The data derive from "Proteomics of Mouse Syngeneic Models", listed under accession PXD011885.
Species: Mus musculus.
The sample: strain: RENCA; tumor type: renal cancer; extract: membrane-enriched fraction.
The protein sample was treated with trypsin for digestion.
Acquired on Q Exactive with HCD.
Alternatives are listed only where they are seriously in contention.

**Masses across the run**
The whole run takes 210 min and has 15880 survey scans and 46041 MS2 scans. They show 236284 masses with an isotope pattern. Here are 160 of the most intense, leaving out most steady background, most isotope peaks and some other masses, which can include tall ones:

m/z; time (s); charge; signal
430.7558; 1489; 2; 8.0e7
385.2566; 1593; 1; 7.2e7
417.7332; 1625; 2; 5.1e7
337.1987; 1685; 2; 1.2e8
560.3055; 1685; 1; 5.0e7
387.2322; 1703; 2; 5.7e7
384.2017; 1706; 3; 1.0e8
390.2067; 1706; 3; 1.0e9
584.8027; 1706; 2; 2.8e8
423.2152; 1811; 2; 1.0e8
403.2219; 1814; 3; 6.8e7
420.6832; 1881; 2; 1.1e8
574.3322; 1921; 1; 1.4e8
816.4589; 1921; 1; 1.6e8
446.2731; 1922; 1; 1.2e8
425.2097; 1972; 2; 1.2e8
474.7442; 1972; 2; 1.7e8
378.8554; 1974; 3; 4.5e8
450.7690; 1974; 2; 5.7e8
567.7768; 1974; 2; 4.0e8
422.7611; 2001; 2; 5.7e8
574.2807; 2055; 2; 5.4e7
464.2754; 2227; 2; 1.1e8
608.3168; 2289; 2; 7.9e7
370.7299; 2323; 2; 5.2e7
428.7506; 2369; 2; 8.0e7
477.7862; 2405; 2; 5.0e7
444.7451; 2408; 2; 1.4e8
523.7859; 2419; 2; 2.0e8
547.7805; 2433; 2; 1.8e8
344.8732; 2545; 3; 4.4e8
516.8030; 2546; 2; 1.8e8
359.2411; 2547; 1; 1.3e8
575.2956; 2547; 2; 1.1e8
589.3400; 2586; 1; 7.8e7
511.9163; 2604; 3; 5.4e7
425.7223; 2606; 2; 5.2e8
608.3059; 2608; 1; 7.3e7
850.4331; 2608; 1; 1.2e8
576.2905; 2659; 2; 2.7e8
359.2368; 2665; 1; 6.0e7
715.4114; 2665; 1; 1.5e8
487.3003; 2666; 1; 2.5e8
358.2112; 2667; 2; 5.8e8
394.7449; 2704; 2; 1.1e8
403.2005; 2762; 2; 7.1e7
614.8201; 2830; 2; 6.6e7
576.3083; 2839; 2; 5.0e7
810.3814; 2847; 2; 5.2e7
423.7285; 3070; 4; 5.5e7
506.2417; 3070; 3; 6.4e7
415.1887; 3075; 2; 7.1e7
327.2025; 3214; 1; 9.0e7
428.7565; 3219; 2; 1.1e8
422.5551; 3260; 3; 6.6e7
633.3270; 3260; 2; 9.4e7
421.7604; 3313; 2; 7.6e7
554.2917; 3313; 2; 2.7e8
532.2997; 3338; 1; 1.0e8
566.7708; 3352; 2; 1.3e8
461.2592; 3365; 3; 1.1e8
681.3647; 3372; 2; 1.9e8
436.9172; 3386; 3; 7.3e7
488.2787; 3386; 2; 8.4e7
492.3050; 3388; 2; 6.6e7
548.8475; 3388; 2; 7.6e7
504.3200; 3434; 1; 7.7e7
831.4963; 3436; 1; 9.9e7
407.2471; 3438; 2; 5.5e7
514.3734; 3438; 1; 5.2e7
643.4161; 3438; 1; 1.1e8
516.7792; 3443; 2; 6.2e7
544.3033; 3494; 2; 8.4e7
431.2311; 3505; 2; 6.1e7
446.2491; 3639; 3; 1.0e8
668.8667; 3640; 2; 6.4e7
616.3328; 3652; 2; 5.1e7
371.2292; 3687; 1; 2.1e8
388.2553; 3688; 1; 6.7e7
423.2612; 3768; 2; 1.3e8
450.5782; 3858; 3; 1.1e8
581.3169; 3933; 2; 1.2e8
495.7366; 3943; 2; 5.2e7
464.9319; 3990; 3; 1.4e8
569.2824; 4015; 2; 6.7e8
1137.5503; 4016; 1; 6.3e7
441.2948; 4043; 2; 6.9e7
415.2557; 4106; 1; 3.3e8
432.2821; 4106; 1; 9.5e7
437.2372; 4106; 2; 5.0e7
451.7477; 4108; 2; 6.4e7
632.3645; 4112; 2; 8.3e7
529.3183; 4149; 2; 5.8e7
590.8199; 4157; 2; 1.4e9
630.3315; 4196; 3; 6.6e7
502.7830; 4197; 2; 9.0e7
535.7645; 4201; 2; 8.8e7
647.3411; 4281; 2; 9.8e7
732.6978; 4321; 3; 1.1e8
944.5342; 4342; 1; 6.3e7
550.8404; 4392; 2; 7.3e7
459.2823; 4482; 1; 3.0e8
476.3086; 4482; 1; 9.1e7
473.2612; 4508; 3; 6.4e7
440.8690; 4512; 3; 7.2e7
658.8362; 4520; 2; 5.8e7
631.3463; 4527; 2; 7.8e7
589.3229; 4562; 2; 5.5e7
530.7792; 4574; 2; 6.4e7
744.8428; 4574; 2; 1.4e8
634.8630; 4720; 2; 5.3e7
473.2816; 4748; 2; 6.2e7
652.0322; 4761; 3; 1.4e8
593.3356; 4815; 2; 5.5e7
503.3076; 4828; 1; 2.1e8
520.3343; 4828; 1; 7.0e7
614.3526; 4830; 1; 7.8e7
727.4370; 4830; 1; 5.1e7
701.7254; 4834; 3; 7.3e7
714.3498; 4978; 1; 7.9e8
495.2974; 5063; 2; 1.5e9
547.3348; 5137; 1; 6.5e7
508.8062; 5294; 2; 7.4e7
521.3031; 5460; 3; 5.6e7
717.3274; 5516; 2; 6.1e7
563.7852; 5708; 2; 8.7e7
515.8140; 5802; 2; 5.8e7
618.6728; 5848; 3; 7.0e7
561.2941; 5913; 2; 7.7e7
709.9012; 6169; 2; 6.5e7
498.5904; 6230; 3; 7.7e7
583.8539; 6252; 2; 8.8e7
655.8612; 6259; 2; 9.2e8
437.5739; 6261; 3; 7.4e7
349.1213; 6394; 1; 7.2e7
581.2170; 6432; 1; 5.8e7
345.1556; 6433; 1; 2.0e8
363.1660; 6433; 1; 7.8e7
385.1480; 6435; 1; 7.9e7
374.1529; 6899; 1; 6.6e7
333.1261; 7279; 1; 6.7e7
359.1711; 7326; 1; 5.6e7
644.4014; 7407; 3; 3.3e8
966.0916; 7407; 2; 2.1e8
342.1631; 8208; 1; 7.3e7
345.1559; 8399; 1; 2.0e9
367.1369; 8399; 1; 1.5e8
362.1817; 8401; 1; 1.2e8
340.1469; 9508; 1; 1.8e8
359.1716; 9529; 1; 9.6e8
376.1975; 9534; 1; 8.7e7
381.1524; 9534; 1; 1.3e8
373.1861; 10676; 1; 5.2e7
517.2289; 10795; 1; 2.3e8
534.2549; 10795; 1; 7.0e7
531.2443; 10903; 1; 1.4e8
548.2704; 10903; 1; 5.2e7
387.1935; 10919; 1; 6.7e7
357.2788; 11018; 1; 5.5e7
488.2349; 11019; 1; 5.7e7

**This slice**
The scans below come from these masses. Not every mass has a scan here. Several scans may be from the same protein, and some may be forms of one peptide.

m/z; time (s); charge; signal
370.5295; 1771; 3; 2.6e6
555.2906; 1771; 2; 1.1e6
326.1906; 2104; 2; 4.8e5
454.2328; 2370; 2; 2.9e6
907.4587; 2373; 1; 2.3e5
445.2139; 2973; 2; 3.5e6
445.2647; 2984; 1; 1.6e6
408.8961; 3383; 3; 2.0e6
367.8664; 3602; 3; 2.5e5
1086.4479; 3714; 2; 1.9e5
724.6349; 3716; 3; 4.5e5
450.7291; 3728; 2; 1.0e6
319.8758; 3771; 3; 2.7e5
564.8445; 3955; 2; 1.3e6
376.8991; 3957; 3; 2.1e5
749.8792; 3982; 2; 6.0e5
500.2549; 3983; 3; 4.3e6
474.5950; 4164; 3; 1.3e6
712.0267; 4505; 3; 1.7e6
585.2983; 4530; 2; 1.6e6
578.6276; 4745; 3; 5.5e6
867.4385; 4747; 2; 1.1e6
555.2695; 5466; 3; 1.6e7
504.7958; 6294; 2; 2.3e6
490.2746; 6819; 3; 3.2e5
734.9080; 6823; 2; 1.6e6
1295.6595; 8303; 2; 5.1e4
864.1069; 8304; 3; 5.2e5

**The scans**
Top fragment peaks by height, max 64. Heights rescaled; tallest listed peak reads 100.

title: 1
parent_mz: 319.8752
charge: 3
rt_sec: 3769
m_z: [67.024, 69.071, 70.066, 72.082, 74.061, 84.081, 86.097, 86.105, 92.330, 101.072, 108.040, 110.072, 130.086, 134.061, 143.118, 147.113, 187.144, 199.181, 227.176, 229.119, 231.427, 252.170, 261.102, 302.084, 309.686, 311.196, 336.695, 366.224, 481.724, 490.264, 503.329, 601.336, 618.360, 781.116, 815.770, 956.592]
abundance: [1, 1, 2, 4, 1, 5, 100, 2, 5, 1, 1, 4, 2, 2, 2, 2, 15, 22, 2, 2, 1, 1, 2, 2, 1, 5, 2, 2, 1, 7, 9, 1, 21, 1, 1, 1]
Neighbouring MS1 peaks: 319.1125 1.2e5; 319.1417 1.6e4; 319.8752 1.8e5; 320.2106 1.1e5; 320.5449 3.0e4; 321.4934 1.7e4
Proposed peptides:
1) LLIDSLRK | 90%
From: Alpha-1,6-mannosyl-glycoprotein 2-beta-N-acetylglucosaminyltransferase (Mgat2, Q921V5)
Assignments:
y1: 147.113
y1++: 74.061
y4: 503.329
y4++: 252.170
y5: 618.360
y5++: 309.686
y6++: 366.224
b2: 227.176
y1-NH3: 130.086
y5-NH3: 601.336
a2: 199.181
int ID: 229.119
immonium K-NH3: 84.081
immonium L/I: 86.097

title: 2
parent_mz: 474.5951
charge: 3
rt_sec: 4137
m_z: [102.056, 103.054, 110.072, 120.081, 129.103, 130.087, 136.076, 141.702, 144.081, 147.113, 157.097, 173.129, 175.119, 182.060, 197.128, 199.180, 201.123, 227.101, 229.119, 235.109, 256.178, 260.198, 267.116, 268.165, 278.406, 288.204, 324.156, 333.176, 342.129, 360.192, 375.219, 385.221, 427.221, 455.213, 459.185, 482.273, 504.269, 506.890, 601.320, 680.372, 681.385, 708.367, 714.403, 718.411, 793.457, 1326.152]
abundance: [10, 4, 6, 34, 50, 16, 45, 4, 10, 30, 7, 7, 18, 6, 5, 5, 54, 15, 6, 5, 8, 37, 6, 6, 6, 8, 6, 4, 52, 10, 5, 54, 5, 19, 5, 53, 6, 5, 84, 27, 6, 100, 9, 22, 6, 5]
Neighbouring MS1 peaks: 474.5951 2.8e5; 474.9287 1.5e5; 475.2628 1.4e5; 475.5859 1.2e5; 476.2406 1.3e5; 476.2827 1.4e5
Proposed peptides:
1) RVEPPELPEDLK | 99%
From: Protein THEM6 (Them6, Q80ZW2)
Assignments:
y1: 147.113
y2: 260.198
y4: 504.269
y5: 601.320
y6: 714.403
b2: 256.178
b3: 385.221
b4: 482.273
b6: 708.367
y1-H2O: 129.103
y1-NH3: 130.087
a6: 680.372
int VE-CO: 201.123
int EP: 227.101
int VE: 229.119
int EPP: 324.156
int PED: 342.129
int LPED: 455.213
immonium E: 102.056

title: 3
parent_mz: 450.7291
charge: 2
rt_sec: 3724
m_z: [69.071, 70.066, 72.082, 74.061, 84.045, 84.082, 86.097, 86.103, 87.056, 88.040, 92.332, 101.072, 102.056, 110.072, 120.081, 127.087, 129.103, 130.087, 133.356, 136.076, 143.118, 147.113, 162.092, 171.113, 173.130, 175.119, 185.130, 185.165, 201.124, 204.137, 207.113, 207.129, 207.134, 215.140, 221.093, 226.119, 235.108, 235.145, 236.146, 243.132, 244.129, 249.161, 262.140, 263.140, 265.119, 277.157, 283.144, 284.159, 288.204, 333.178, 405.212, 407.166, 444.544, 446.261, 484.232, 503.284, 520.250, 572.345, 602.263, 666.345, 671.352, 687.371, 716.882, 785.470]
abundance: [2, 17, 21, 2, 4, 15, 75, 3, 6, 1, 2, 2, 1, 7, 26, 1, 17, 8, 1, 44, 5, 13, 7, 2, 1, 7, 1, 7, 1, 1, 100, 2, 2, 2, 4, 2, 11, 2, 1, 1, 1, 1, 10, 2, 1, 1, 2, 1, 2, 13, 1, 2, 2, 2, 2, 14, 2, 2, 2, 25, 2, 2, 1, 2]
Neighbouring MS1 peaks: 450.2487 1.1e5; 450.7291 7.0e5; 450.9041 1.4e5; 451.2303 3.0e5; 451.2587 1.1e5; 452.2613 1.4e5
Proposed peptides:
1) SFYGIADK | 99%
From: Alpha-1,6-mannosyl-glycoprotein 2-beta-N-acetylglucosaminyltransferase (Mgat2, Q921V5)
Assignments:
y1: 147.113
y2: 262.140
y3: 333.178
y4: 446.261
y5: 503.284
y6: 666.345
b2: 235.108
y1-H2O: 129.103
y1-NH3: 130.087
y2-H2O: 244.129
a2: 207.113
int GI-CO: 143.118
int GI: 171.113
int IA: 185.130
int YG: 221.093
int YGIA: 405.212
immonium K-NH3: 84.082
immonium L/I: 86.097
immonium D: 88.040
immonium F: 120.081
immonium Y: 136.076

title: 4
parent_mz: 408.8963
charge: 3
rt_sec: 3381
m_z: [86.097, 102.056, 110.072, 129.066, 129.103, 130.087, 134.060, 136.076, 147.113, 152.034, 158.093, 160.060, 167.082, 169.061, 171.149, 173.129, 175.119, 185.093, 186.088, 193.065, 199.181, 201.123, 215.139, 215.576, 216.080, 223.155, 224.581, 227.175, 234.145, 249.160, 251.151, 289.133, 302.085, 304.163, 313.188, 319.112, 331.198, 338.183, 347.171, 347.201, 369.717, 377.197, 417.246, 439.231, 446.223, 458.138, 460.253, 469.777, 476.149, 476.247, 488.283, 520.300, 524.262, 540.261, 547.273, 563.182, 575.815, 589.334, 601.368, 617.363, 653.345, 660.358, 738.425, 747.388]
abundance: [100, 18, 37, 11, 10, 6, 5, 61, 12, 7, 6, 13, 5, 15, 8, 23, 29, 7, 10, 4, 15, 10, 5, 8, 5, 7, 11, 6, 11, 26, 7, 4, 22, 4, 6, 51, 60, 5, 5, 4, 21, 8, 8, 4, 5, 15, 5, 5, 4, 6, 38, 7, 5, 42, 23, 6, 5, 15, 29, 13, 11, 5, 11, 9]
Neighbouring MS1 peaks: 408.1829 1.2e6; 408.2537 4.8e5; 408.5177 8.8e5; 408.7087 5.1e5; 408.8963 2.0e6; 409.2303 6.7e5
Proposed peptides:
1) GQTSLHIAIER | 99%
From: Transient receptor potential cation channel subfamily V member 4 (Trpv4, Q9EPK8)
Assignments:
y1: 175.119
y2: 304.163
y3: 417.246
y4: 488.283
y5: 601.368
y6: 738.425
y6++: 369.717
y8++: 469.777
y9++: 520.300
y9+++: 347.201
b2: 186.088
y10-NH3++: 575.815
b2-NH3: 169.061
a2: 158.093
int SLH: 338.183
int TSLH: 439.231
immonium L/I: 86.097
immonium E: 102.056
immonium H: 110.072

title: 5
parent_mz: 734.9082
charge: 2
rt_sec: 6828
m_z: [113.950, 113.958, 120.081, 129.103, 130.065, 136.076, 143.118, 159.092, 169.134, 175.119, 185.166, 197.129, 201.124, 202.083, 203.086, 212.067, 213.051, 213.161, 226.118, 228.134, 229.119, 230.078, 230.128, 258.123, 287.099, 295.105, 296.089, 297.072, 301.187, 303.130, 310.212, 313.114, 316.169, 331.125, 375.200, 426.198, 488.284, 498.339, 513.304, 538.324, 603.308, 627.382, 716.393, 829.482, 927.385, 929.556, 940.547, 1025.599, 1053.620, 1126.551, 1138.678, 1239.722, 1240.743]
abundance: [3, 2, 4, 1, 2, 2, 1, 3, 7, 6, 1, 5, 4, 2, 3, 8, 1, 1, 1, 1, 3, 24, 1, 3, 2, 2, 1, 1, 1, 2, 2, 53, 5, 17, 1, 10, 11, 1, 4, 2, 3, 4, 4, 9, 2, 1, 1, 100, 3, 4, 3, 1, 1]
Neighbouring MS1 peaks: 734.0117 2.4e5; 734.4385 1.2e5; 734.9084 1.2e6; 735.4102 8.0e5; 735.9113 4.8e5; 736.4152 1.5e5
Proposed peptides:
1) NDTIPVLLDIAER | 99%
From: Transient receptor potential cation channel subfamily V member 4 (Trpv4, Q9EPK8)
Assignments:
y1: 175.119
y3: 375.200
y4: 488.284
y5: 603.308
y6: 716.393
y7: 829.482
y9: 1025.599
y9++: 513.304
y10: 1138.678
y11: 1239.722
b2: 230.078
b3: 331.125
b2-H2O: 212.067
b2-NH3: 213.051
b3-H2O: 313.114
b4-H2O: 426.198
a2: 202.083
a3: 303.130
int PV-CO: 169.134
int VL-CO: 185.166
int PV: 197.129
int LD-CO: 201.124
int VL: 213.161
int LD: 229.119
int IPV: 310.212
int PVLLD: 538.324

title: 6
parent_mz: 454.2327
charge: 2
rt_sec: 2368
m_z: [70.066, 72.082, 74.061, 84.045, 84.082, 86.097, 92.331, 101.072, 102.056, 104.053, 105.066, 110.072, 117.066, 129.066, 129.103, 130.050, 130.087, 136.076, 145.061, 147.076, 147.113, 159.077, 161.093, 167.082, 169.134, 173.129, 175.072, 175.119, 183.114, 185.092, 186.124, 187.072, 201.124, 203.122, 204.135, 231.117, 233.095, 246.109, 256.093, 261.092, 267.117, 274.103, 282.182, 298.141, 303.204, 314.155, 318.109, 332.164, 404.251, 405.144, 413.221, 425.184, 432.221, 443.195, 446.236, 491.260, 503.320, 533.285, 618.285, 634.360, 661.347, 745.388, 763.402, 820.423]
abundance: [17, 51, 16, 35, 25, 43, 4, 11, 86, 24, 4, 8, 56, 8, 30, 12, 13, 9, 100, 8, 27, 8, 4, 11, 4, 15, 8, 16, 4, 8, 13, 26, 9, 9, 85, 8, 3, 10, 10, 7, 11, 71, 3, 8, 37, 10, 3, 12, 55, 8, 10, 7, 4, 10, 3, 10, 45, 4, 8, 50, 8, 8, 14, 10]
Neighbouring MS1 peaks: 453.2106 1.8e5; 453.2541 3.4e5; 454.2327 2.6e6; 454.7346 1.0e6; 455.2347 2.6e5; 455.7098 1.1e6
Proposed peptides:
1) SGEMVTVGK | 99%
From: Transient receptor potential cation channel subfamily V member 4 (Trpv4, Q9EPK8)
Assignments:
y1: 147.113
y2: 204.135
y3: 303.204
y4: 404.251
y5: 503.320
y6: 634.360
y7: 763.402
y8: 820.423
b2: 145.061
b3: 274.103
b4: 405.144
y1-H2O: 129.103
y1-NH3: 130.087
y2-H2O: 186.124
y7-H2O: 745.388
b3-H2O: 256.093
a2: 117.066
a3: 246.109
int GE-CO: 159.077
int VT-CO: 173.129
int VT-H2O: 183.114
int GE: 187.072
int VT: 201.124
int MV-CO: 203.122
int MV: 231.117
int EM-CO: 233.095
int EM: 261.092
int MVT-H2O: 314.155
int MVT: 332.164
immonium V: 72.082
immonium T: 74.061
immonium E-H2O: 84.045
immonium K-NH3: 84.082
immonium E: 102.056
immonium M: 104.053

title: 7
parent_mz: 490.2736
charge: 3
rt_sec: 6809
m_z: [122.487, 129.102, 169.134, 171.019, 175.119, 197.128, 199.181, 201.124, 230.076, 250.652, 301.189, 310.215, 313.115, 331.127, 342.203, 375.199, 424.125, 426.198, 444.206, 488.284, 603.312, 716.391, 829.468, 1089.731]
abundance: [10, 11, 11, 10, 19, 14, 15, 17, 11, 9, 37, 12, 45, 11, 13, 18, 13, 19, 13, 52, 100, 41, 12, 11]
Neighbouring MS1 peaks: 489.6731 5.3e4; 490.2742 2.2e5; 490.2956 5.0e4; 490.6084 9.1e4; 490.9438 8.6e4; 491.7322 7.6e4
Same neutral mass as scan 5, at another charge and at about the same time. The peaks in common include that scan's b2, b3, y1, y3, y4, y5, y6 and y7.
Proposed peptides:
1) NDTIPVLLDIAER | 99%
From: Transient receptor potential cation channel subfamily V member 4 (Trpv4, Q9EPK8)
Assignments:
y1: 175.119
y3: 375.199
y4: 488.284
y5: 603.312
y6: 716.391
y7: 829.468
b2: 230.076
b3: 331.127
b4: 444.206
b3-H2O: 313.115
b4-H2O: 426.198
int PV-CO: 169.134
int PV: 197.128
int IPV: 310.215
int LLD: 342.203

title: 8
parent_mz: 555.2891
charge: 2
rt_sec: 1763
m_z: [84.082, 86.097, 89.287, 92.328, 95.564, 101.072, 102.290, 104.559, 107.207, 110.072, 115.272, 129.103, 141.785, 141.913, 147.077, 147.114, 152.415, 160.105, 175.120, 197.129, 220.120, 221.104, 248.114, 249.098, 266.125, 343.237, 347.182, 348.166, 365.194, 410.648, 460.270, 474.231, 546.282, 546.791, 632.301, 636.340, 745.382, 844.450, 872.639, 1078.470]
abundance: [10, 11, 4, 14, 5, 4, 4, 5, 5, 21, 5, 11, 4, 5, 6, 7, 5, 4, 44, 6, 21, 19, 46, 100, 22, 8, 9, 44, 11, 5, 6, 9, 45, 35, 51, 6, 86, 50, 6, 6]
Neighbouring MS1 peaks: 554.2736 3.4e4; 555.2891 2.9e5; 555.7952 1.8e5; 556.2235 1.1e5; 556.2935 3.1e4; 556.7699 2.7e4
Proposed peptides:
1) QHVLGTSPDR | 99%
From: Protein THEM6 (Them6, Q80ZW2)
Assignments:
y1: 175.120
y4: 474.231
y6: 632.301
y7: 745.382
y8: 844.450
b2: 266.125
b3: 365.194
b6: 636.340
b2-H2O: 248.114
b2-NH3: 249.098
b3-H2O: 347.182
b3-NH3: 348.166
b4-H2O: 460.270
a1: 101.072
p-H2O++: 546.282
immonium L/I: 86.097
immonium H: 110.072

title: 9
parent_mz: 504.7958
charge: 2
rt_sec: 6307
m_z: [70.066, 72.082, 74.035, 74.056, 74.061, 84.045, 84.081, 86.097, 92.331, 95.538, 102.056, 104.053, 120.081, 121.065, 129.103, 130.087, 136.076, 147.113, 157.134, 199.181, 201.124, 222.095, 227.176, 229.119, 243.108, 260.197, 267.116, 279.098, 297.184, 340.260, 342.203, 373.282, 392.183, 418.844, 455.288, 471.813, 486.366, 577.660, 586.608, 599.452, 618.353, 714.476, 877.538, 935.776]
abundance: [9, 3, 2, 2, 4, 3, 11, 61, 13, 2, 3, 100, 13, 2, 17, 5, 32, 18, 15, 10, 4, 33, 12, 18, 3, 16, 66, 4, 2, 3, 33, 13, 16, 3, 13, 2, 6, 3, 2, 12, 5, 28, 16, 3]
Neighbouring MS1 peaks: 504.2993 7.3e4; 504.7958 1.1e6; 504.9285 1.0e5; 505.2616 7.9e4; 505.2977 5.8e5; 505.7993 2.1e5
Proposed peptides:
1) MYDLLLLK | 99%
From: Transient receptor potential cation channel subfamily V member 4 (Trpv4, Q9EPK8)
Assignments:
y1: 147.113
y2: 260.197
y3: 373.282
y4: 486.366
y5: 599.452
y6: 714.476
y7: 877.538
y1-H2O: 129.103
y1-NH3: 130.087
a2: 267.116
int LL-CO: 199.181
int DL-CO: 201.124
int LL: 227.176
int DL: 229.119
int YD: 279.098
int LLL: 340.260
int DLL: 342.203
int YDL: 392.183
int DLLL: 455.288
immonium K-NH3: 84.081
immonium L/I: 86.097
immonium M: 104.053
immonium Y: 136.076

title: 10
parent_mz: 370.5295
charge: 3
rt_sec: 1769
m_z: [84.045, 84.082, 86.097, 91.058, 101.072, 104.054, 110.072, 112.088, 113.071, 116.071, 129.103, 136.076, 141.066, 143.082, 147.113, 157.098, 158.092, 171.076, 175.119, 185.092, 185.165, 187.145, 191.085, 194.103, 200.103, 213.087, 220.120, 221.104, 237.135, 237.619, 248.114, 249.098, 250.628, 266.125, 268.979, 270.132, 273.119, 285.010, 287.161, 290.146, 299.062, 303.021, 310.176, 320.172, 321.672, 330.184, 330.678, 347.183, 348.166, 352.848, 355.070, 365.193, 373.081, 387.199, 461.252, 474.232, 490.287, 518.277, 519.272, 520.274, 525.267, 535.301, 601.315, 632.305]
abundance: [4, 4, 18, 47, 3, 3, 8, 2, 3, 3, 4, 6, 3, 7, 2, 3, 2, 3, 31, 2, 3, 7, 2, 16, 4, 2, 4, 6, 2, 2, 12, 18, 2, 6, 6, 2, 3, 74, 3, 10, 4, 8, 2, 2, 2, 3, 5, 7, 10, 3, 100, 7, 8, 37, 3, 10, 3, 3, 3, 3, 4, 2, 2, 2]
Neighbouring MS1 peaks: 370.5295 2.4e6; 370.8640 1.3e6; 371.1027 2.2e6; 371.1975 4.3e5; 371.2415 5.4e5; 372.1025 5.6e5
The same neutral mass as scan 8, in a different charge state and at about the same time. Recurring here: scan 8's b2, b3, y1, y4 and y6.
Proposed peptides:
1) QHVLGTSPDR | 99%
From: Protein THEM6 (Them6, Q80ZW2)
Assignments:
y1: 175.119
y2: 290.146
y3: 387.199
y3++: 194.103
y4: 474.232
y4++: 237.619
y6: 632.305
b2: 266.125
b3: 365.193
b5: 535.301
y1-NH3: 158.092
y2-NH3: 273.119
b2-H2O: 248.114
b2-NH3: 249.098
b3-H2O: 347.183
b3-NH3: 348.166
b4-NH3: 461.252
b5-NH3: 518.277
a1: 101.072
immonium Q-NH3: 84.045
immonium L/I: 86.097
immonium H: 110.072
immonium R-NH3: 112.088

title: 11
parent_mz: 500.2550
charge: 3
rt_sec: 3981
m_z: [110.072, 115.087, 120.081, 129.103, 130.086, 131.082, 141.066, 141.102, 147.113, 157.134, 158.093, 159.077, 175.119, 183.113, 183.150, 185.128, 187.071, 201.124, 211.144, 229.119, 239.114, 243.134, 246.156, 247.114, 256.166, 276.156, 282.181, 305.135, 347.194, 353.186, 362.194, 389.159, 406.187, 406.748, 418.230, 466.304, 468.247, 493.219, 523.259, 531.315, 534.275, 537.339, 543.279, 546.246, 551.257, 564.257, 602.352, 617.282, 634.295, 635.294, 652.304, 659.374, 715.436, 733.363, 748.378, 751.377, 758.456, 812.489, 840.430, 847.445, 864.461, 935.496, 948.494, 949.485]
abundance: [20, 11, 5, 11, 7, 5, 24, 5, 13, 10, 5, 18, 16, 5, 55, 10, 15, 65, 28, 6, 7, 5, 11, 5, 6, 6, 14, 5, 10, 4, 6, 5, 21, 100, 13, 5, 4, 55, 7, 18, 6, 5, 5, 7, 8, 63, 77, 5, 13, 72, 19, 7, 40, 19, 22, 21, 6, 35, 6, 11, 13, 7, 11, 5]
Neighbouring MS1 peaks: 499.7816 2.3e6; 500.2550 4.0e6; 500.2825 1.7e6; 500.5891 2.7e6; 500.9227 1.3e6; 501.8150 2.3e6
Proposed peptides:
1) DLNAHTVLAASC[Carbamidomethyl]AR | 99%
From: Protein THEM6 (Them6, Q80ZW2)
Assignments:
y1: 175.119
y2: 246.156
y3: 406.187
y4: 493.219
y4++: 247.114
y5: 564.257
y6: 635.294
y7: 748.378
y8: 847.445
y9: 948.494
y10++: 543.279
b2: 229.119
b5: 551.257
b6: 652.304
b7: 751.377
b8: 864.461
b9: 935.496
b9++: 468.247
y1-NH3: 158.093
y3-NH3: 389.159
y5-H2O: 546.246
y6-H2O: 617.282
y10-H2O++: 534.275
b6-H2O: 634.295
b7-H2O: 733.363
a2: 201.124
a5: 523.259
int AS-CO: 131.082
int AS-H2O: 141.066
int LA-CO: 157.134
int AS: 159.077
int LA: 185.128
int HT: 239.114
int LAA: 256.166
immonium H: 110.072
Looks chimeric with: ADPLALAAEK (2+), giving y1 147.113, b2 187.071, y2 276.156, y3 347.194, y4 418.230, y5 531.315, y6 602.352, y7 715.436, y8 812.489

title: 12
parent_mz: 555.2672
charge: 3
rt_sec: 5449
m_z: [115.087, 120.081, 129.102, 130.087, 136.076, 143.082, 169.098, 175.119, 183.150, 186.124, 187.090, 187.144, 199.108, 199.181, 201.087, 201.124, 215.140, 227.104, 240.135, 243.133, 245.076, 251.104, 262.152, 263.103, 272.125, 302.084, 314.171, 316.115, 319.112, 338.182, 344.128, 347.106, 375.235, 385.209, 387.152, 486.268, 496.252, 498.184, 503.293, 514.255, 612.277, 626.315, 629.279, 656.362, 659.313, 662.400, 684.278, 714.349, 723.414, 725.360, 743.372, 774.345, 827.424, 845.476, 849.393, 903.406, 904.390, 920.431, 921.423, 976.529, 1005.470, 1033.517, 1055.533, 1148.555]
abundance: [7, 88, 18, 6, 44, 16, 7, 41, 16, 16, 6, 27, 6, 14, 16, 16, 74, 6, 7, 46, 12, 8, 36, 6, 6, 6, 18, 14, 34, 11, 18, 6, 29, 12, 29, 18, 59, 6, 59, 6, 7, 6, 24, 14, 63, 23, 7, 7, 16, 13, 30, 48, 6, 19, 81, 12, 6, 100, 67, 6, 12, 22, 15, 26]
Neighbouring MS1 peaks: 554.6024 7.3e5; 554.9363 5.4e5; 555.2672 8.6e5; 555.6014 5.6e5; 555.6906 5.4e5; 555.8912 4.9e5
Proposed peptides:
1) KAPMDSLFDYGTYR | 90%
From: Transient receptor potential cation channel subfamily V member 4 (Trpv4, Q9EPK8)
Assignments:
y1: 175.119
y2: 338.182
y4: 496.252
y5: 659.313
y6: 774.345
y7: 921.423
b7: 743.372
b9: 1005.470
y7-H2O: 903.406
y7-NH3: 904.390
b6-H2O: 612.277
b7-H2O: 725.360
int PMD: 344.128
immonium F: 120.081
immonium Y: 136.076

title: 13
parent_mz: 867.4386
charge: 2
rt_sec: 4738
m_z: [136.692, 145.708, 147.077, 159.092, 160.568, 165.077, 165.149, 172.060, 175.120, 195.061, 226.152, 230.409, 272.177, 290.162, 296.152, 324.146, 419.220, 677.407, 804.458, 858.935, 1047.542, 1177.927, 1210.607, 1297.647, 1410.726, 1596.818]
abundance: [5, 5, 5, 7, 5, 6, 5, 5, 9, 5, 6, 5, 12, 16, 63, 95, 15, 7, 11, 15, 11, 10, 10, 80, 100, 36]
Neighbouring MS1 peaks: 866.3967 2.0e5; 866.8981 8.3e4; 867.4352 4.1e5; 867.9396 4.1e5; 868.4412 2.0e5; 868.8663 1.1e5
Proposed peptides:
1) HWISYNETSSQLLR | 99%
From: Protein THEM6 (Them6, Q80ZW2)
Assignments:
y1: 175.120
y7: 804.458
y9: 1047.542
y10: 1210.607
y11: 1297.647
y12: 1410.726
y13: 1596.818
b2: 324.146
b3-H2O: 419.220
a2: 296.152
immonium W: 159.092

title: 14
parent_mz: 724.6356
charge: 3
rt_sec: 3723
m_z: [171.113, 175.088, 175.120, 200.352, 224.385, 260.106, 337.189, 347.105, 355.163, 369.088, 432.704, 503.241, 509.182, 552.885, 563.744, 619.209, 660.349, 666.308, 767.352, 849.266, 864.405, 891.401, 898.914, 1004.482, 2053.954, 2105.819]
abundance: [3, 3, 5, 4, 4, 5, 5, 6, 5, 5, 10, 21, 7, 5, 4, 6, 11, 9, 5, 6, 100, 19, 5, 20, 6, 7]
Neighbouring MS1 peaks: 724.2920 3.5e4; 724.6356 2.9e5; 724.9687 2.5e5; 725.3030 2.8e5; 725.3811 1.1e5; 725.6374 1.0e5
Proposed peptides:
1) VC[Carbamidomethyl]DEDQSNC[Carbamidomethyl]TVPTYPAC[Carbamidomethyl]R | 90%
From: Transient receptor potential cation channel subfamily V member 4 (Trpv4, Q9EPK8)
Assignments:
y1: 175.120
y4: 503.241
y5: 666.308
y6: 767.352
y7: 864.405
y7++: 432.704
b2: 260.106
b5: 619.209

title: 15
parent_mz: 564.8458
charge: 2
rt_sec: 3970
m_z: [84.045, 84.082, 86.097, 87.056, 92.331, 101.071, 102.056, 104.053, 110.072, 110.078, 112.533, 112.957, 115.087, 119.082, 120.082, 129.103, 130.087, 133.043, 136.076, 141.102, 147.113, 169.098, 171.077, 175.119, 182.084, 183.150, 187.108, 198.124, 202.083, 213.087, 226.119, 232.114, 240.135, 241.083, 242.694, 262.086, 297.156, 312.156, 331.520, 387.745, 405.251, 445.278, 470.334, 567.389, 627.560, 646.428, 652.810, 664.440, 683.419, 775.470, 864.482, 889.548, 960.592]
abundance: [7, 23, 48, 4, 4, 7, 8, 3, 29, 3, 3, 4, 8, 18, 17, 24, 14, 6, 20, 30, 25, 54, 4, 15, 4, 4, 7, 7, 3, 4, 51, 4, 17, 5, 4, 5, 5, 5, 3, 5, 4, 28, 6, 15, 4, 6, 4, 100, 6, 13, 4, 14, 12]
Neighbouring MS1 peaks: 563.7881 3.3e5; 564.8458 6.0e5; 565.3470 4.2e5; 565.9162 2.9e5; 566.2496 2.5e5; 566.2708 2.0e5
Proposed peptides:
1) APAPQPPPILK | 99%
From: Transient receptor potential cation channel subfamily V member 4 (Trpv4, Q9EPK8)
Assignments:
y1: 147.113
y4: 470.334
y5: 567.389
y6: 664.440
y8: 889.548
y8++: 445.278
y9: 960.592
b2: 169.098
b3: 240.135
y1-H2O: 129.103
y1-NH3: 130.087
y7-NH3: 775.470
a2: 141.102
int PQ-CO: 198.124
int PQ: 226.119
int APQ: 297.156
int PPPI: 405.251
immonium Q-NH3: 84.045
immonium K-NH3: 84.082
immonium L/I: 86.097
immonium Q: 101.071

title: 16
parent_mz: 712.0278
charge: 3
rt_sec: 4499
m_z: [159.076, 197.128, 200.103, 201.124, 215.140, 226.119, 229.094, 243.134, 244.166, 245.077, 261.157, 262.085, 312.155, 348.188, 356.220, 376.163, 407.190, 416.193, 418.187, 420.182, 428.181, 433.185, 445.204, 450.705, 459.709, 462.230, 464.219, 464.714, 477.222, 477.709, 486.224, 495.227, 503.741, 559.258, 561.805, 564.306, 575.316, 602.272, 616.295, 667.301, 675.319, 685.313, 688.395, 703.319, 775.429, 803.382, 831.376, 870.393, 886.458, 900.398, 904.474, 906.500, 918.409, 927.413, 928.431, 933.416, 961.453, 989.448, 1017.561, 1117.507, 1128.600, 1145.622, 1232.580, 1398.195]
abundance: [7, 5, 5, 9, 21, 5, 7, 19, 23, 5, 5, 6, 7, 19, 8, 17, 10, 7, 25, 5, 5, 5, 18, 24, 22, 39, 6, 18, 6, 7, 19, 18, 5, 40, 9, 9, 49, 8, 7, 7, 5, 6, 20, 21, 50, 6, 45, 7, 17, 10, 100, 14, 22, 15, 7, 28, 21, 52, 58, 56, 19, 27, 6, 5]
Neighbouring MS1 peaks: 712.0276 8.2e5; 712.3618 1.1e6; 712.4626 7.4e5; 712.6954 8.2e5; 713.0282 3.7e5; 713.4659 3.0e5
Proposed peptides:
1) TC[Carbamidomethyl]RPSTQSAQIESLLNSNK | 99%
From: Alpha-1,6-mannosyl-glycoprotein 2-beta-N-acetylglucosaminyltransferase (Mgat2, Q921V5)
Assignments:
y2: 261.157
y3: 348.188
y4: 462.230
y5: 575.316
y6: 688.395
y7: 775.429
y8: 904.474
y9: 1017.561
y10: 1145.622
b2: 262.085
b3: 418.187
b5: 602.272
b6: 703.319
b7: 831.376
b7++: 416.193
b8: 918.409
b8++: 459.709
b9: 989.448
b9++: 495.227
b10: 1117.507
b10++: 559.258
y4-NH3: 445.204
y8-H2O: 886.458
y10-NH3: 1128.600
y10-H2O++: 564.306
b6-H2O: 685.313
b7-H2O++: 407.190
b8-H2O: 900.398
b8-H2O++: 450.705
b9-H2O++: 486.224
a7: 803.382
a9: 961.453
int SA: 159.076
int AQ: 200.103
int SL: 201.124
int IE-CO: 215.140
int IE: 243.134

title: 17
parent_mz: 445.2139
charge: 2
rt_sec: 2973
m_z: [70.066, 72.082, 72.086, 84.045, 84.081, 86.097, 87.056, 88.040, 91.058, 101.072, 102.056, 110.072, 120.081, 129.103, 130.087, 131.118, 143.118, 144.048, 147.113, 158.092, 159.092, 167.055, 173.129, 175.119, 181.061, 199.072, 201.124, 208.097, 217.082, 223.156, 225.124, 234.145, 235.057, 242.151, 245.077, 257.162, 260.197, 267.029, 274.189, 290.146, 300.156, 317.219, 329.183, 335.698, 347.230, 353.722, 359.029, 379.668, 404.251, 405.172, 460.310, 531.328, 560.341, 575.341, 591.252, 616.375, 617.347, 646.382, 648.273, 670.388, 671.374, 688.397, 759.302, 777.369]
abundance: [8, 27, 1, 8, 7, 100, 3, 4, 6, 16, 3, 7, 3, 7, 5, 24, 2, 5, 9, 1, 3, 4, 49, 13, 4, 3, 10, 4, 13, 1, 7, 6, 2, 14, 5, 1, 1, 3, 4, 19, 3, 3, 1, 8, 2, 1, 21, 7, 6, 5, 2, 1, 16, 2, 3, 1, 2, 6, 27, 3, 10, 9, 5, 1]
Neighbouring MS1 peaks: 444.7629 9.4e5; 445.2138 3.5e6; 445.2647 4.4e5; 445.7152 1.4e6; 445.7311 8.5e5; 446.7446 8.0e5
Proposed peptides:
1) LQGWDDR | 99%
From: Protein THEM6 (Them6, Q80ZW2)
Assignments:
y1: 175.119
y2: 290.146
y3: 405.172
y4: 591.252
y5: 648.273
b2: 242.151
y1-NH3: 158.092
y6-NH3: 759.302
y6-H2O++: 379.668
b2-NH3: 225.124
immonium Q-NH3: 84.045
immonium L/I: 86.097
immonium D: 88.040
immonium Q: 101.072
immonium W: 159.092
Looks chimeric with: SLQGVSGLK (2+), giving y1 147.113, b2 201.124, y2 260.197, y3 317.219, b3 329.183, y4 404.251, y6 560.341, y7 688.397

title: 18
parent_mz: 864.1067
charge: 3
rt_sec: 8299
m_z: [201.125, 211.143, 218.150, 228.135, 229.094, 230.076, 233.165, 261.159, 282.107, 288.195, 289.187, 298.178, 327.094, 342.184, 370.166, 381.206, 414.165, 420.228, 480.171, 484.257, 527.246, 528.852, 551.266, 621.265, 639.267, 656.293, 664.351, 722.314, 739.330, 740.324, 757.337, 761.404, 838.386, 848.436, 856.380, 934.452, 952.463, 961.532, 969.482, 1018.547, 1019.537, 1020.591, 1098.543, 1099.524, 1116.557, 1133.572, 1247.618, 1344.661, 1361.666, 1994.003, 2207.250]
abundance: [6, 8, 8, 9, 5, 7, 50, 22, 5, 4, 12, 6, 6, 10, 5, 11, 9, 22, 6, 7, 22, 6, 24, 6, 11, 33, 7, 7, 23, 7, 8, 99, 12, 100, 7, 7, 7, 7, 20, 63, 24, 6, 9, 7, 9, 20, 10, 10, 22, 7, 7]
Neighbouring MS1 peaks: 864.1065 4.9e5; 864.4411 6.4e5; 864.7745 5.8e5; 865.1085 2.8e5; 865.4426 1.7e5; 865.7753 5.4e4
Proposed peptides:
1) LFPDSNLETVLNNDGLSPLMMAAK | 99%
From: Transient receptor potential cation channel subfamily V member 4 (Trpv4, Q9EPK8)
Assignments:
y2: 218.150
y3: 289.187
y4: 420.228
y5: 551.266
y6: 664.351
y7: 761.404
y7++: 381.206
y8: 848.436
y9: 961.532
y10: 1018.547
y11: 1133.572
y12: 1247.618
y13: 1361.666
b2: 261.159
b10: 1116.557
y2-NH3: 201.125
b10-H2O: 1098.543
b10-NH3: 1099.524
a2: 233.165
int PL: 211.143
int NL: 228.135
int NN: 229.094
int ND: 230.076
int LSP: 298.178
int PLM: 342.184
int PDSN: 414.165
int PDSNL: 527.246
int PDSNLE: 656.293

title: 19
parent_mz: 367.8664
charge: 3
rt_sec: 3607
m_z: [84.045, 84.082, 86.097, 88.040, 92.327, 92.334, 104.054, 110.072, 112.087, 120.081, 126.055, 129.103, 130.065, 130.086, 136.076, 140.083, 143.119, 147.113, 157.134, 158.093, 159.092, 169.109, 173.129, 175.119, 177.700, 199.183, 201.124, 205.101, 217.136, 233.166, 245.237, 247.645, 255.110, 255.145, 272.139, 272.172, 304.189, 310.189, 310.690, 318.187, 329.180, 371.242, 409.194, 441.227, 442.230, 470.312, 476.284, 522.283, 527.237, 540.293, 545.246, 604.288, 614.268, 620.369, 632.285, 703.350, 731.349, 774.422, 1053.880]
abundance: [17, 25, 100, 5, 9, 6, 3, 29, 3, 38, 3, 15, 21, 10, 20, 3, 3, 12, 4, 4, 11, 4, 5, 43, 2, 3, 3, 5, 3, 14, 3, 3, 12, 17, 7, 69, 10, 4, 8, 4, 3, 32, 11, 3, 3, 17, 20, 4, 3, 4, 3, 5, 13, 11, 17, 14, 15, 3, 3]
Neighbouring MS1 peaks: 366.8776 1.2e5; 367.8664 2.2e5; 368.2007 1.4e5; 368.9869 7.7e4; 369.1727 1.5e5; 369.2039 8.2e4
Proposed peptides:
1) DRWSSVVPR | 99%
From: Transient receptor potential cation channel subfamily V member 4 (Trpv4, Q9EPK8)
Assignments:
y1: 175.119
y2: 272.172
y3: 371.242
y4: 470.312
b2: 272.139
b4: 545.246
b5: 632.285
b6: 731.349
y1-NH3: 158.093
y2-NH3: 255.145
b2-NH3: 255.110
b4-H2O: 527.237
b5-H2O: 614.268
a1: 88.040
a5: 604.288
a6: 703.350
immonium R-NH3: 112.087
immonium W: 159.092

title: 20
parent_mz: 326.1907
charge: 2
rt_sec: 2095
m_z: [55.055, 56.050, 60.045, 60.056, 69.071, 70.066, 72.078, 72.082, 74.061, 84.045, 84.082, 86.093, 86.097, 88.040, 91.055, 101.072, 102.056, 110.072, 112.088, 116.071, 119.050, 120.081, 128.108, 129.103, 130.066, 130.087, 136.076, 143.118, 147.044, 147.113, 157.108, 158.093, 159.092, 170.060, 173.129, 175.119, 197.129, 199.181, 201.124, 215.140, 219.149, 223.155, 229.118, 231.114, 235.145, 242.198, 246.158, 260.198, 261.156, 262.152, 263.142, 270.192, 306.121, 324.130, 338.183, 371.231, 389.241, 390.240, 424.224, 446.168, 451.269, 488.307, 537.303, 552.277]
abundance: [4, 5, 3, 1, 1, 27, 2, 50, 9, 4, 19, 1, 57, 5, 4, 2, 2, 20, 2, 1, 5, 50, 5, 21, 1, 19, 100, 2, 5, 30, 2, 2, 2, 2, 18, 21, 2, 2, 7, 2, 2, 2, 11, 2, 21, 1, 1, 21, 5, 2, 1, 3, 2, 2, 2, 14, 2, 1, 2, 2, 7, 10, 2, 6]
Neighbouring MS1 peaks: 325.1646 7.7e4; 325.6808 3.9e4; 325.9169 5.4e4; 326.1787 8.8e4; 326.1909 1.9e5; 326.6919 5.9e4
Proposed peptides: none found

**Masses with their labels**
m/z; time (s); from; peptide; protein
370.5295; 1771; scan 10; QHVLGTSPDR; Them6
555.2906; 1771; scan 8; QHVLGTSPDR; Them6
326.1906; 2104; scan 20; no label; -
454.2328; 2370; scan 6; SGEMVTVGK; Trpv4
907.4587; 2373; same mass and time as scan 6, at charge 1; SGEMVTVGK; Trpv4
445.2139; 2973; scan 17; LQGWDDR; Them6
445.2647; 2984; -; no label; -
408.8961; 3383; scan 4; GQTSLHIAIER; Trpv4
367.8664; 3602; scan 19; DRWSSVVPR; Trpv4
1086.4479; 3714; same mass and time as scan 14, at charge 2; VC[Carbamidomethyl]DEDQSNC[Carbamidomethyl]TVPTYPAC[Carbamidomethyl]R; Trpv4
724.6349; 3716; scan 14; VC[Carbamidomethyl]DEDQSNC[Carbamidomethyl]TVPTYPAC[Carbamidomethyl]R; Trpv4
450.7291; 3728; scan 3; SFYGIADK; Mgat2
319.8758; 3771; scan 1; LLIDSLRK; Mgat2
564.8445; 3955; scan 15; APAPQPPPILK; Trpv4
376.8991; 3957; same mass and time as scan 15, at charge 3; APAPQPPPILK; Trpv4
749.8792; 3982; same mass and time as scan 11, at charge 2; DLNAHTVLAASC[Carbamidomethyl]AR; Them6
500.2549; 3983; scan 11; DLNAHTVLAASC[Carbamidomethyl]AR; Them6
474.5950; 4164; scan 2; RVEPPELPEDLK; Them6
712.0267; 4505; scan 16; TC[Carbamidomethyl]RPSTQSAQIESLLNSNK; Mgat2
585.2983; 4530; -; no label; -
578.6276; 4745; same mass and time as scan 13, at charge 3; HWISYNETSSQLLR; Them6
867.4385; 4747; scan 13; HWISYNETSSQLLR; Them6
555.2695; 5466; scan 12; KAPMDSLFDYGTYR; Trpv4
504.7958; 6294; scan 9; MYDLLLLK; Trpv4
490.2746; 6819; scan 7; NDTIPVLLDIAER; Trpv4
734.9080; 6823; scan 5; NDTIPVLLDIAER; Trpv4
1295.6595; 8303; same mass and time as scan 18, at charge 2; LFPDSNLETVLNNDGLSPLMMAAK; Trpv4
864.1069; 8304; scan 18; LFPDSNLETVLNNDGLSPLMMAAK; Trpv4

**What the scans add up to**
- Scans 1, 3 and 16: 3 peptides of Alpha-1,6-mannosyl-glycoprotein 2-beta-N-acetylglucosaminyltransferase (Mgat2, Q921V5). These scans cover residues 128-135, 294-301 and 380-398 of its 442 residues.
- Scans 2, 8, 10, 11, 13 and 17: 5 peptides of Protein THEM6 (Them6, Q80ZW2). These scans cover residues 93-106, 123-129, 153-162 and 171-196 of its 207 residues.
- Scans 4, 5, 6, 7, 9, 12, 14, 15, 18 and 19: 9 peptides of Transient receptor potential cation channel subfamily V member 4 (Trpv4, Q9EPK8). These scans cover residues 101-114, 137-147, 207-219, 238-248, 345-352, 356-379, 644-661, 758-766 and 820-828 of its 871 residues.